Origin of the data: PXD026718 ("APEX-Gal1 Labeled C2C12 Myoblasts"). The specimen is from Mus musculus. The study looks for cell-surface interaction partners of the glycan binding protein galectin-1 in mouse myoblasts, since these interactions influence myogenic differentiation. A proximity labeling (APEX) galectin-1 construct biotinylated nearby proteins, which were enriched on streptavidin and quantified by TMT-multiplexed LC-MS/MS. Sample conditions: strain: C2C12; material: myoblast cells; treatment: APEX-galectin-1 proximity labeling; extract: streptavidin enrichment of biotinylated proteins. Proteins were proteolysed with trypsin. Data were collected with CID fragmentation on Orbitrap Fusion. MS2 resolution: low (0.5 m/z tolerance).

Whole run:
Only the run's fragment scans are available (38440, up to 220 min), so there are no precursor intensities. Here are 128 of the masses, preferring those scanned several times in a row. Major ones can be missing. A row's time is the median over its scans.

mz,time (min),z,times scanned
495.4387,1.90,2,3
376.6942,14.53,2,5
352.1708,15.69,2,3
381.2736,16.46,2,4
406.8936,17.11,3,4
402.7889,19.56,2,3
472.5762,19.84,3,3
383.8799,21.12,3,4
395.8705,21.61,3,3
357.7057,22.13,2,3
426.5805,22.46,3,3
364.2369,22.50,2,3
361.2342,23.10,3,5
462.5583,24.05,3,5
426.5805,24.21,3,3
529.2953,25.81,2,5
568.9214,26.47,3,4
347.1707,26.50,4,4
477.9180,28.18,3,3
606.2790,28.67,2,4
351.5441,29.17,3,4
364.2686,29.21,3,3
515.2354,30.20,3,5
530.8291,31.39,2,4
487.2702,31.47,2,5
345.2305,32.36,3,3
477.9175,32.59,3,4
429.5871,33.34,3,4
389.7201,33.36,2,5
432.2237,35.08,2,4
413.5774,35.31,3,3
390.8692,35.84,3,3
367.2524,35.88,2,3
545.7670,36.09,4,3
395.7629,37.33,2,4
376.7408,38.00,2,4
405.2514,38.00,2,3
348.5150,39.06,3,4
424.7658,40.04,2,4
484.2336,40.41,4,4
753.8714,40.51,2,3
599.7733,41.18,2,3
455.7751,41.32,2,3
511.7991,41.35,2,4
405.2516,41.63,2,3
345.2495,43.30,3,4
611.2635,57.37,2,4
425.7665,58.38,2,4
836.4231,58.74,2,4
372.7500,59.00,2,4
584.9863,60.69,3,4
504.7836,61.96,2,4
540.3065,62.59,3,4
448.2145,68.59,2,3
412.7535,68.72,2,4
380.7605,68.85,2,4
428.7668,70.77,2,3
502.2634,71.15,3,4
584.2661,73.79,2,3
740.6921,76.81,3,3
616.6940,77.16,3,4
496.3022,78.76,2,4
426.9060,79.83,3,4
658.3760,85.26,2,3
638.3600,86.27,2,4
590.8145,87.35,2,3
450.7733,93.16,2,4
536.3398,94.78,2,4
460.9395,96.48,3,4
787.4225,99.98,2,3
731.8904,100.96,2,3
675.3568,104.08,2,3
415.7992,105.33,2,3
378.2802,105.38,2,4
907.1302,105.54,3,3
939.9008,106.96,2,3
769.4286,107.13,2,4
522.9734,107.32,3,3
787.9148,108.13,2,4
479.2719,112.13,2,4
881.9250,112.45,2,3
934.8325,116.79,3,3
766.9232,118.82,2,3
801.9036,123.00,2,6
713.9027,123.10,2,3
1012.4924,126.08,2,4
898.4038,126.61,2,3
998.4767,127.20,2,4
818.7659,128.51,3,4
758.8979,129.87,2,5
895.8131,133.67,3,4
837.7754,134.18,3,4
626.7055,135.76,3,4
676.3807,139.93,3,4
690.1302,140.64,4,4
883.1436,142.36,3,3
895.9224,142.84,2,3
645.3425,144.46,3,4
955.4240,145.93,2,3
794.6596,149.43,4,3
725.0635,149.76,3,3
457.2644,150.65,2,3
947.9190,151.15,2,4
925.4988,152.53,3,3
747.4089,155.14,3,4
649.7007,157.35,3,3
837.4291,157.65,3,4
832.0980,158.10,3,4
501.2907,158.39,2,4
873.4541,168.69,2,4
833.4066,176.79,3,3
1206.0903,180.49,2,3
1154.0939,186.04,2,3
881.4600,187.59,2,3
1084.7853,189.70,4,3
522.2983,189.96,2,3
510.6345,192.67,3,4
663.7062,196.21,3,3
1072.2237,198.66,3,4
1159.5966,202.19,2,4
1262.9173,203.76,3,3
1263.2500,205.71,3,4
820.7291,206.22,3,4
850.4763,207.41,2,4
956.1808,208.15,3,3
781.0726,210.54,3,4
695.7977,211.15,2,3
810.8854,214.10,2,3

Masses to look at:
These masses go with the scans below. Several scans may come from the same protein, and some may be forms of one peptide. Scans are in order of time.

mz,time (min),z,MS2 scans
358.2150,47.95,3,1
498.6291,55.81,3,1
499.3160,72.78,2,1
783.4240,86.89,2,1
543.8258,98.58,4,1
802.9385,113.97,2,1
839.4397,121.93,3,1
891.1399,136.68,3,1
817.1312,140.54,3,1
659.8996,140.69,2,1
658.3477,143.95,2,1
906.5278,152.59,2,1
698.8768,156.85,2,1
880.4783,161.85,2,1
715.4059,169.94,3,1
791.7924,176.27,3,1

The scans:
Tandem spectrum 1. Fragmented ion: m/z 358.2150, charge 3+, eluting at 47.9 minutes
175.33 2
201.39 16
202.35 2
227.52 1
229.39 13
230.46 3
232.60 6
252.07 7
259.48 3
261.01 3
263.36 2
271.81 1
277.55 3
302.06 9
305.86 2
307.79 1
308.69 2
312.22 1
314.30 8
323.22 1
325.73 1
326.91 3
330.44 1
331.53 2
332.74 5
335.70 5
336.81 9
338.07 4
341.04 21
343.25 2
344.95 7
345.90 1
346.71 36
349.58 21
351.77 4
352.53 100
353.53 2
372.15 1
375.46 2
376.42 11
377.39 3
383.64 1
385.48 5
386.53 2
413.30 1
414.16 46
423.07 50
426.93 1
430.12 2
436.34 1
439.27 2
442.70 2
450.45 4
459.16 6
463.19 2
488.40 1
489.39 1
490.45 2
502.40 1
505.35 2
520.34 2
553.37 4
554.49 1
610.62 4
Identified fragments: 201.39 a2, 229.39 b2, 277.55 b5^2, 305.86 b6^2, 344.95 y5^2, 349.58 b7^2, 352.53 precursor-H2O^3, 376.42 y1, 377.39 y1 iso1, 385.48 b3, 386.53 b3 iso1, 414.16 y6-H2O^2, 423.07 y6^2, 610.62 b6
Peptide matches:
1) DLRPAGSK[+229.1629]	moderate, 80%
2) none of these	very low, 20%

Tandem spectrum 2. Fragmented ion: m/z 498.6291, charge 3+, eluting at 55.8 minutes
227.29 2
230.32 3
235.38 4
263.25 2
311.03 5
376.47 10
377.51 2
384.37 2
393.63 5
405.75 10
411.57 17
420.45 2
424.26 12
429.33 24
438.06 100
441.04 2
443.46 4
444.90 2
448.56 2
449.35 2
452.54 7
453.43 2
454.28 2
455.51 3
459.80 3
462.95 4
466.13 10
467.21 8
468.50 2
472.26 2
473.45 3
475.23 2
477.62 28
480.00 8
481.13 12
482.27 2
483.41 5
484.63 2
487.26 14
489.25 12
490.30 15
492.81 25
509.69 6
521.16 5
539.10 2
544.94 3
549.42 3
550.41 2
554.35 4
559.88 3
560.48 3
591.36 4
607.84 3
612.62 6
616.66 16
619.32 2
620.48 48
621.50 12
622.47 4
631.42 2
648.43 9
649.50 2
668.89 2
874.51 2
Identified fragments: 263.25 b2, 376.47 y1, 377.51 y1 iso1, 411.57 y7^3, 438.06 y6^2, 452.54 b6^2, 477.62 y2, 492.81 precursor-H2O^3, 559.88 b8^2, 591.36 y3, 616.66 y7^2, 620.48 b3, 621.50 b3 iso1, 648.43 y4, 649.50 y4 iso1, 874.51 y6
Peptide matches:
1) VYK[+229.1629]PEGNTK[+229.1629]	very high, 98%

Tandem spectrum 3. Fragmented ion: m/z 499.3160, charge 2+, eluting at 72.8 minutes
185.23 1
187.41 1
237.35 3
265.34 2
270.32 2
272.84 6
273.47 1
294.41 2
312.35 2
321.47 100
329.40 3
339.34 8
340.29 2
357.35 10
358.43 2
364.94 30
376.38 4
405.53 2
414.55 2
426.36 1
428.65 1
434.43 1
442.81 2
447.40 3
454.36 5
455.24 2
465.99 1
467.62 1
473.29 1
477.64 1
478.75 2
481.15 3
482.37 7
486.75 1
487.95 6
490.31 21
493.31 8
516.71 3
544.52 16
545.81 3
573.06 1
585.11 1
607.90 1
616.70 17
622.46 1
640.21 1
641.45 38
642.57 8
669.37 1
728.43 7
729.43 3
Identified fragments: 270.32 b3, 321.47 y4^2, 339.34 b4-H2O, 357.35 b4, 364.94 y5^2, 376.38 y1, 447.40 y2, 454.36 b5, 455.24 b5 iso1, 490.31 precursor-H2O^2, 544.52 y3, 641.45 y4, 642.57 y4 iso1, 728.43 y5, 729.43 y5 iso1
Peptide matches:
1) IGVSPPAK[+229.1629]	very high, 99%

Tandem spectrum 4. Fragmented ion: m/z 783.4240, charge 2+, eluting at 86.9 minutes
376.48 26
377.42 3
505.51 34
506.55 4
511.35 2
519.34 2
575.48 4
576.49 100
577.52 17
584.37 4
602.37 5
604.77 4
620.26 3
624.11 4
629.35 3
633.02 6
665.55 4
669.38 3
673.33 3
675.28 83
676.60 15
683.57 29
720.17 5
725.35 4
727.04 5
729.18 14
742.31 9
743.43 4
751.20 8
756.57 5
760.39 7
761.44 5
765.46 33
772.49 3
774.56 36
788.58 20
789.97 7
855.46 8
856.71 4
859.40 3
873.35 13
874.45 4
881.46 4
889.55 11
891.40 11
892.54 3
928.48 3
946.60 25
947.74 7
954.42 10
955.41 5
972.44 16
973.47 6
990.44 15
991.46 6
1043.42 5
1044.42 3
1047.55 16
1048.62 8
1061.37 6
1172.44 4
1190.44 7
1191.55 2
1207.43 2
Identified fragments: 376.48 y1, 377.42 y1 iso1, 505.51 y2, 506.55 y2 iso1, 519.34 b5, 576.49 y3, 577.52 y3 iso1, 602.37 b6-H2O, 620.26 b6, 675.28 y4, 683.57 y11^2, 760.39 b8-H2O, 774.56 precursor-H2O^2, 788.58 y5, 873.35 b9-H2O, 874.45 b9-H2O iso1, 889.55 y6, 891.40 b9, 892.54 b9 iso1, 928.48 y7-H2O, 946.60 y7, 947.74 y7 iso1, 972.44 b10-H2O, 973.47 b10-H2O iso1, 990.44 b10, 991.46 b10 iso1, 1043.42 b11-H2O, 1044.42 b11-H2O iso1, 1047.55 y8, 1048.62 y8 iso1
Peptide matches:
1) LSTGC[+57.0215]TGTLVAEK[+229.1629]	very high, 99%

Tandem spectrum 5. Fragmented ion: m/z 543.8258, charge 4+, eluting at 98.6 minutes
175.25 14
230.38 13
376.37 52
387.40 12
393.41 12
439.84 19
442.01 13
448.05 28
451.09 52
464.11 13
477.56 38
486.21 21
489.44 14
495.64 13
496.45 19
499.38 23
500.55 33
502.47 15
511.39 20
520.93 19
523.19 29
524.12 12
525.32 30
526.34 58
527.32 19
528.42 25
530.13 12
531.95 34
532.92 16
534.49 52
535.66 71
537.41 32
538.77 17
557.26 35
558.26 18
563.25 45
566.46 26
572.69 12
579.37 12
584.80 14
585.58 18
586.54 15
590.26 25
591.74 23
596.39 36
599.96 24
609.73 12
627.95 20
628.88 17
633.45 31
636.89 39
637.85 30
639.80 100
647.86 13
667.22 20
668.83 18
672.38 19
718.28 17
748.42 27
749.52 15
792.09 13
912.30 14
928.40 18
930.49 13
Identified fragments: 376.37 y1, 387.40 b4, 451.09 b7^2, 477.56 y2, 486.21 b5, 499.38 b8^2, 525.32 b6-H2O, 563.25 y11^3, 596.39 y12^3, 636.89 y9^2, 672.38 y14^3 or y4-NH3, 792.09 b13^2
Peptide matches:
1) TGVEVGK[+229.1629]PTHFTVLTK[+229.1629]	very high, 99%

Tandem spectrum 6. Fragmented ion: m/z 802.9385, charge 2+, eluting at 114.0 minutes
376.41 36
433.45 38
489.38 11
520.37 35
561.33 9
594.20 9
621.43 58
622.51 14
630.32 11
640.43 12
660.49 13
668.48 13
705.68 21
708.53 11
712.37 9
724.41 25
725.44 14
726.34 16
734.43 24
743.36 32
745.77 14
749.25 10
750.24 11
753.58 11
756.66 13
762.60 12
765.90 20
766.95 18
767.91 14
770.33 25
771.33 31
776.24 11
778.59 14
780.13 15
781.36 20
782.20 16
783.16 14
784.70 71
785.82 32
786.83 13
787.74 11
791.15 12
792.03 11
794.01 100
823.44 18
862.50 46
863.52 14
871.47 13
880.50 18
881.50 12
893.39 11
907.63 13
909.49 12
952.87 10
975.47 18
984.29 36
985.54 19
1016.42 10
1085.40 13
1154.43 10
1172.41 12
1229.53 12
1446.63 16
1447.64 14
Identified fragments: 376.41 y1, 433.45 y2, 520.37 y3, 621.43 y4, 622.51 y4 iso1, 630.32 b6, 726.34 b7-NH3, 734.43 y5, 743.36 b7, 794.01 precursor-H2O^2, 862.50 y6, 863.52 y6 iso1, 871.47 b8, 975.47 y7, 984.29 b9, 1085.40 b10, 1154.43 b11-H2O, 1172.41 b11, 1229.53 b12
Peptide matches:
1) DTVENAIQITSGK[+229.1629]	very high, 99%

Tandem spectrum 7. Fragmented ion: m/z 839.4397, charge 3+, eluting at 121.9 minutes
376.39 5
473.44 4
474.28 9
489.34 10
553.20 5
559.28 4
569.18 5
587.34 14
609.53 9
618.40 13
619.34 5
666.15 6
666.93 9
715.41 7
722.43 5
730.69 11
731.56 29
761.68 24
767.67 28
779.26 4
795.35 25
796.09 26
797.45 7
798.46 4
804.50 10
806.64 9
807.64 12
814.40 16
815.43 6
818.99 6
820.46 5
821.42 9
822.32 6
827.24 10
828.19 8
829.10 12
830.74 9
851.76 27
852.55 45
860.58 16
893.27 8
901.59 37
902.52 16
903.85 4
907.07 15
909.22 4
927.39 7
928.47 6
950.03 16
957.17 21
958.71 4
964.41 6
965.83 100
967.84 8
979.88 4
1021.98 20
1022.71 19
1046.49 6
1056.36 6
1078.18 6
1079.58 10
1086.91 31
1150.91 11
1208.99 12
Identified fragments: 474.28 b4, 489.34 y4, 587.34 b5, 609.53 y8^2, 618.40 y5, 619.34 y5 iso1, 715.41 b6, 731.56 y6, 767.67 y17^3, 795.35 y11^2, 797.45 b7-NH3, 814.40 b7, 815.43 b7 iso1, 829.10 b12^2, 860.58 y7, 901.59 y13^2, 927.39 b8, 950.03 b14^2, 965.83 y14^2, 1021.98 y15^2, 1086.91 y16^2, 1150.91 y17^2
Peptide matches:
1) TDQEIQVLEENK[+229.1629]ELENSLR	very high, 99%

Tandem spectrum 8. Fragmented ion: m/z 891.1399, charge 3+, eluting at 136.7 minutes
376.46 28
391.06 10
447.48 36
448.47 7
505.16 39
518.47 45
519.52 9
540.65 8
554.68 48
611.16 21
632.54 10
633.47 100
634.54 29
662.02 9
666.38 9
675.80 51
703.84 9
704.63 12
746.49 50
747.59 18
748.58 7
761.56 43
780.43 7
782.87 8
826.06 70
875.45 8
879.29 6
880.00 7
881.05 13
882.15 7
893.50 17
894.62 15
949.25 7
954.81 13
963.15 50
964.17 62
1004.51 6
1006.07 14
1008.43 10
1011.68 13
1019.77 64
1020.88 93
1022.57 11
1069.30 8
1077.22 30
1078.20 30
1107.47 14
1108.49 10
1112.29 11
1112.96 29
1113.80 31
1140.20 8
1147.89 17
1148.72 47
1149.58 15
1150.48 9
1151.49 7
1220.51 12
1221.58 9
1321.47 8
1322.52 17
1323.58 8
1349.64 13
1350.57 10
Identified fragments: 376.46 y1, 391.06 b5^2, 447.48 y2, 448.47 y2 iso1, 505.16 b7^2, 554.68 b8^2, 611.16 b9^2, 633.47 y9^2, 662.02 y10^2, 666.38 b4 or b10-H2O^2, 675.80 b10^2, 703.84 b11^2, 780.43 b5, 782.87 y12^2, 893.50 b6, 963.15 b15^2, 1022.57 y7, 1148.72 b19^2
Peptide matches:
1) [+229.1629]-LGEHNIN[+0.9840]VLEGNEQFVNSAK[+229.1629]	high, 90%
2) [+229.1629]-LGEHN[+0.9840]INVLEGNEQFVNSAK[+229.1629]	very low, 5%
The doubt is over which residue is modified.

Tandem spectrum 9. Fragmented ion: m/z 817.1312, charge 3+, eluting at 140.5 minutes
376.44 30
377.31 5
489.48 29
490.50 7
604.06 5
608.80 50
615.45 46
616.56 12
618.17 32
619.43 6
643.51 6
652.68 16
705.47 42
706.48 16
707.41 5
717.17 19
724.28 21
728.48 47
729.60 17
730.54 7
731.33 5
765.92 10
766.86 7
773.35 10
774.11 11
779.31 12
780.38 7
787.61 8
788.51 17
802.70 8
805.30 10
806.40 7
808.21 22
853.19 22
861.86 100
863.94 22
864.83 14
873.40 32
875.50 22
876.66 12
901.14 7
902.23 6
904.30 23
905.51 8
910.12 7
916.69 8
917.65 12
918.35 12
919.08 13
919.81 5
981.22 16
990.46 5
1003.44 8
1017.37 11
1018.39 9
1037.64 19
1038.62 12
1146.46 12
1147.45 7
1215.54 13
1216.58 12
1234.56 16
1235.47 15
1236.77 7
Identified fragments: 376.44 y1, 377.31 y1 iso1, 489.48 y2, 490.50 y2 iso1, 608.80 y9^2, 618.17 b8^2, 705.47 y4, 706.48 y4 iso1, 765.92 b11^2, 873.40 b13^2, 901.14 y12^2, 916.69 b14^2, 919.81 y6, 981.22 b15^2, 990.46 y7, 1037.64 b16^2, 1234.56 b8, 1235.47 b8 iso1
Peptide matches:
1) LC[+57.0215]FLDK[+229.1629]VEPQATISEIK[+229.1629]	very high, 99%

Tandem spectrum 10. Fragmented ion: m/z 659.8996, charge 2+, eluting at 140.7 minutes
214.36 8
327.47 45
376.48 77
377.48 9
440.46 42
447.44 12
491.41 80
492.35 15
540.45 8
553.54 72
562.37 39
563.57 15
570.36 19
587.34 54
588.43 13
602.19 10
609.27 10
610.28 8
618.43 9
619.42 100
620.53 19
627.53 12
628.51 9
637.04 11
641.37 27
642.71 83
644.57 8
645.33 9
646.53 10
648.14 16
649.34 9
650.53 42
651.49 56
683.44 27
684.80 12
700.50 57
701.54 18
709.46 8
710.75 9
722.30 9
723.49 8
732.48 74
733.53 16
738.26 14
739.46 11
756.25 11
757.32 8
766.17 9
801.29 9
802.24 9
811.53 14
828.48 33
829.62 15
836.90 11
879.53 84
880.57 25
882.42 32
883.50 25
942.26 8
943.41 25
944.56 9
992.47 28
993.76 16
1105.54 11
Identified fragments: 214.36 b2, 327.47 b3, 376.48 y1, 377.48 y1 iso1, 440.46 b4 or y5^2, 491.41 y2, 492.35 y2 iso1, 553.54 y7^2, 570.36 b5-NH3, 587.34 b5, 588.43 b5 iso1, 619.42 y3, 620.53 y3 iso1, 650.53 precursor-H2O^2, 683.44 b6-NH3, 700.50 b6, 701.54 b6 iso1, 732.48 y4, 733.53 y4 iso1, 811.53 b7-NH3, 828.48 b7, 829.62 b7 iso1, 879.53 y5, 880.57 y5 iso1, 943.41 b8, 944.56 b8 iso1, 992.47 y6, 1105.54 y7
Peptide matches:
1) NVLLFLQDK[+229.1629]	very high, 99%

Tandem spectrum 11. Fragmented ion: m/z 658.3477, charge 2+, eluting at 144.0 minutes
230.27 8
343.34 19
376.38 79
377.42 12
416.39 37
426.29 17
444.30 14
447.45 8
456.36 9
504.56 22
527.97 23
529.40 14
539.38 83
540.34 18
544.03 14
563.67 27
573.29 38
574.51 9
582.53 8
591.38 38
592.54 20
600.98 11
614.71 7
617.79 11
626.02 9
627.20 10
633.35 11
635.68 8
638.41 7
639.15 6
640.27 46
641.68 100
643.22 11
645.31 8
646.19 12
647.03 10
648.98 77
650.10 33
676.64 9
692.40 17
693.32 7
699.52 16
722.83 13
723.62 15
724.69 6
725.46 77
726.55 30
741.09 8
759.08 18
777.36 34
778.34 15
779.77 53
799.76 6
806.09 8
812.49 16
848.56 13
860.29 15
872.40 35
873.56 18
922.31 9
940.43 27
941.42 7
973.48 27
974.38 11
Identified fragments: 230.27 b3, 343.34 b4, 376.38 y1, 377.42 y1 iso1, 426.29 b5-H2O, 444.30 b5, 539.38 y2, 540.34 y2 iso1, 544.03 y6^2, 573.29 b6-H2O, 591.38 b6, 600.98 y8^2, 648.98 precursor-H2O^2, 725.46 y3, 726.55 y3 iso1, 777.36 b7, 778.34 b7 iso1, 872.40 y4, 873.56 y4 iso1, 940.43 b8, 941.42 b8 iso1, 973.48 y5, 974.38 y5 iso1
Peptide matches:
1) DGGLTFWYK[+229.1629]	very high, 99%

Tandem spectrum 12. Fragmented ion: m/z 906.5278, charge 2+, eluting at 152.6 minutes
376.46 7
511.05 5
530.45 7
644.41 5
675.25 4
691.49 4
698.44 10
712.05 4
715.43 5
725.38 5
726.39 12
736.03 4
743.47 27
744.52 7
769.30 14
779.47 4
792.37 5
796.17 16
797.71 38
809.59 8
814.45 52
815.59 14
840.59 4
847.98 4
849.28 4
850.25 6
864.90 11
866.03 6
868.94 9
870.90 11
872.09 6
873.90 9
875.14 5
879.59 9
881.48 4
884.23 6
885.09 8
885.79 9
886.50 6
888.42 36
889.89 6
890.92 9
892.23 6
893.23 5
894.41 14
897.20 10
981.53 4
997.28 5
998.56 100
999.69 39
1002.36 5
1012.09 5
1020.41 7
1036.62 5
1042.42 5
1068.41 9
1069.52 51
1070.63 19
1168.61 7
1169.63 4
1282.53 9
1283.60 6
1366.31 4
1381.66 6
Identified fragments: 530.45 b5, 644.41 b6, 715.43 a7, 725.38 b7-H2O, 726.39 b7-NH3, 743.47 b7, 744.52 b7 iso1, 814.45 b8, 815.59 b8 iso1, 894.41 b9-NH3, 981.53 y7-NH3, 998.56 y7, 999.69 y7 iso1, 1069.52 y8, 1070.63 y8 iso1, 1168.61 y9, 1169.63 y9 iso1, 1282.53 y10, 1283.60 y10 iso1, 1381.66 y11
Peptide matches:
1) SPFVVNVAPPLDLSK[+229.1629]	very high, 99%

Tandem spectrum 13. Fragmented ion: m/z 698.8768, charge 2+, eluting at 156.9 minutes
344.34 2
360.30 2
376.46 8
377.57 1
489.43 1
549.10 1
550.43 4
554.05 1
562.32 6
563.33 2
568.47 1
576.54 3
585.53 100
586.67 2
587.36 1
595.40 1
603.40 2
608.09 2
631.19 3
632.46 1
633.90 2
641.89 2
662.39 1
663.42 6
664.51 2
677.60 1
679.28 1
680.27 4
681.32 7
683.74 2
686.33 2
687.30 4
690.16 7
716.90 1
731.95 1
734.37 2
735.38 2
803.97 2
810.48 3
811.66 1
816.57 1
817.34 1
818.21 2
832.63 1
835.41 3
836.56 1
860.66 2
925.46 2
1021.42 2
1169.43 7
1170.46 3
Identified fragments: 376.46 y1, 377.57 y1 iso1, 562.32 y2, 563.33 y2 iso1, 585.53 y7^2, 641.89 y8^2, 663.42 y3, 664.51 y3 iso1, 734.37 b6, 810.48 y4, 811.66 y4 iso1, 835.41 b7, 836.56 b7 iso1, 925.46 y5, 1021.42 b8
Peptide matches:
1) NLPFDFTWK[+229.1629]	very high, 99%

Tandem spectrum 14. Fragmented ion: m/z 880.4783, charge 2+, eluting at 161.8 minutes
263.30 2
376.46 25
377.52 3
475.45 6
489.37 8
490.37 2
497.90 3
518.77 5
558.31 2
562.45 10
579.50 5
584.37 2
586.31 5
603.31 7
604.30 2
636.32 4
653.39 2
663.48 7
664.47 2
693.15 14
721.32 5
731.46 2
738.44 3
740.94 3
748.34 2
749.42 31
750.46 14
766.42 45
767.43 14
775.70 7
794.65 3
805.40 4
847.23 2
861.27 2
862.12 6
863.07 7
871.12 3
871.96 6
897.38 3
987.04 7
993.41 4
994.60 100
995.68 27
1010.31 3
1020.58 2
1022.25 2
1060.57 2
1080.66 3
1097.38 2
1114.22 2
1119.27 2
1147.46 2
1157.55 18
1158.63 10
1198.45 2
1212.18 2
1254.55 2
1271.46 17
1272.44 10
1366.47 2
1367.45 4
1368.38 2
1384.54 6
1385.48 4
Identified fragments: 263.30 b2, 376.46 y1, 377.52 y1 iso1, 475.45 y2, 489.37 b4, 490.37 b4 iso1, 497.90 y7^2, 562.45 y3, 579.50 y8^2, 586.31 b5-NH3, 603.31 b5, 604.30 b5 iso1, 663.48 y4, 664.47 y4 iso1, 693.15 y10^2, 738.44 a6, 748.34 b6-H2O, 749.42 y11^2, 766.42 b6, 767.43 b6 iso1, 993.41 b8-NH3, 994.60 y7, 995.68 y7 iso1, 1080.66 b9-NH3, 1097.38 b9, 1157.55 y8, 1158.63 y8 iso1, 1198.45 b10, 1271.46 y9, 1272.44 y9 iso1
Peptide matches:
1) DFLLNYPFSTSVK[+229.1629]	very high, 99%

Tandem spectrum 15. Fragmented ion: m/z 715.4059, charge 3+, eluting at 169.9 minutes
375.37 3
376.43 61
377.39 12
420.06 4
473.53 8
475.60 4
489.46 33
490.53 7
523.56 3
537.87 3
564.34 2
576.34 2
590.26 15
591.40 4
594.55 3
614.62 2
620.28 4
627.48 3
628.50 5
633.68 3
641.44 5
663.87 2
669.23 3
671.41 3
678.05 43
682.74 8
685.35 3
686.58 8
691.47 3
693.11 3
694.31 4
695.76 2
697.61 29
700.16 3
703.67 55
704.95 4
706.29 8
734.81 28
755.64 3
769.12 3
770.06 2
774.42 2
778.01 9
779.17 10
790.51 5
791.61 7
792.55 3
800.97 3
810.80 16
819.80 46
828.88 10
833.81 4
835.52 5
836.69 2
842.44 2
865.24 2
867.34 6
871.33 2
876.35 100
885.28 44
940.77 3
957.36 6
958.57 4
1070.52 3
Identified fragments: 376.43 y1, 377.39 y1 iso1, 489.46 y2, 490.53 y2 iso1, 590.26 y3, 591.40 y3 iso1, 594.55 y9^2, 678.05 b13^2, 734.81 b14^2, 778.01 b15^2, 790.51 y5, 819.80 b16-H2O^2, 828.88 b16^2, 876.35 b17-H2O^2, 885.28 b17^2, 957.36 b9, 1070.52 b10
Peptide matches:
1) EVLTGNDEVIGQVLSTLK[+229.1629]	high, 90%

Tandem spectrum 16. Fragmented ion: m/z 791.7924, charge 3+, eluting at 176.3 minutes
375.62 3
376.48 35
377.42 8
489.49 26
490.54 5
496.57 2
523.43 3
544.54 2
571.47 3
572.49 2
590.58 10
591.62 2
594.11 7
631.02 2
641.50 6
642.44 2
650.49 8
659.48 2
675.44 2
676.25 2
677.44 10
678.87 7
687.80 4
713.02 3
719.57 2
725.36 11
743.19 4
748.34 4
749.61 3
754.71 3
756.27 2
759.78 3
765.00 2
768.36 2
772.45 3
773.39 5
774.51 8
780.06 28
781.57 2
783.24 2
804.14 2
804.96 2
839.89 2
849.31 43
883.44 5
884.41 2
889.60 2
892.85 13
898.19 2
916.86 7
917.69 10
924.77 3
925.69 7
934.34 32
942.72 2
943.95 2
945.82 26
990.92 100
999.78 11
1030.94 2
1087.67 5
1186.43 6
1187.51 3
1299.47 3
Relative to scan 15, this peptide measures about 229.16 Da heavier. The peaks in common include scan 15's y1, y2 and y3. Moved by the same mass, divided by the ion's charge: scan 15's b14^2 to 849.31, b15^2 to 892.85.
Identified fragments: 376.48 y1, 377.42 y1 iso1, 489.49 y2, 490.54 y2 iso1, 571.47 b3, 590.58 y3, 591.62 y3 iso1, 594.11 b9^2, 641.50 b10-H2O^2, 650.49 b10^2, 659.48 y4-H2O, 677.44 y4, 743.19 b12^2, 849.31 b14^2, 892.85 b15^2, 934.34 b16-H2O^2, 990.92 b17-H2O^2, 999.78 b17^2 or y7-H2O, 1087.67 b8
Peptide matches:
1) [+229.1629]-EVLTGNDEVIGQVLSTLK[+229.1629]	very high, 99%

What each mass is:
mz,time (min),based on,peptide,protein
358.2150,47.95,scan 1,DLRPAGSK[+229.1629] (uncertain),"Tecr, if the peptide is right"
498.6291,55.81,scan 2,VYK[+229.1629]PEGNTK[+229.1629],Fap
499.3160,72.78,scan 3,IGVSPPAK[+229.1629],Prss23
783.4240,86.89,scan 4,LSTGC[+57.0215]TGTLVAEK[+229.1629],Prss23
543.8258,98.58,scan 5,TGVEVGK[+229.1629]PTHFTVLTK[+229.1629],Flnc
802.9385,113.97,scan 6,DTVENAIQITSGK[+229.1629],Fap
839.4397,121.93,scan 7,TDQEIQVLEENK[+229.1629]ELENSLR,Fap
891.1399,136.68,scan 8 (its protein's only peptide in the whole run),[+229.1629]-LGEHNIN[+0.9840]VLEGNEQFVNSAK[+229.1629] (site uncertain),Try4 (or a close relative) (rests on one peptide)
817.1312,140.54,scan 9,LC[+57.0215]FLDK[+229.1629]VEPQATISEIK[+229.1629],Tecr
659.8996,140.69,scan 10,NVLLFLQDK[+229.1629],Atp6ap1
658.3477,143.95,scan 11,DGGLTFWYK[+229.1629],Fap
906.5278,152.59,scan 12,SPFVVNVAPPLDLSK[+229.1629],Flnc
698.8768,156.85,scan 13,NLPFDFTWK[+229.1629],Hnrnpm
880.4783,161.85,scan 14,DFLLNYPFSTSVK[+229.1629],Prss23
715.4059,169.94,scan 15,EVLTGNDEVIGQVLSTLK[+229.1629],Atp6ap1
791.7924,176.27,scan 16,[+229.1629]-EVLTGNDEVIGQVLSTLK[+229.1629],Atp6ap1

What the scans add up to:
- Scans 2, 6, 7 and 11: 4 peptides of Prolyl endopeptidase FAP (Fap, P97321). These scans cover residues 31-39, 382-394, 481-499 and 513-521 of its 761 residues.
- Scans 3, 4 and 14: 3 peptides of Serine protease 23 (Prss23, Q9D6X6). These scans cover residues 142-167 and 262-269 of its 382 residues.
- Scans 5 and 12: 2 peptides of Filamin-C (Flnc, Q8VHX6). These scans cover residues 881-896 and 955-969 of its 2726 residues.
- Scans 10, 15 and 16: 2 peptides of V-type proton ATPase subunit S1 (Atp6ap1, Q9R1Q9). These scans cover residues 82-90 and 188-205 of its 463 residues.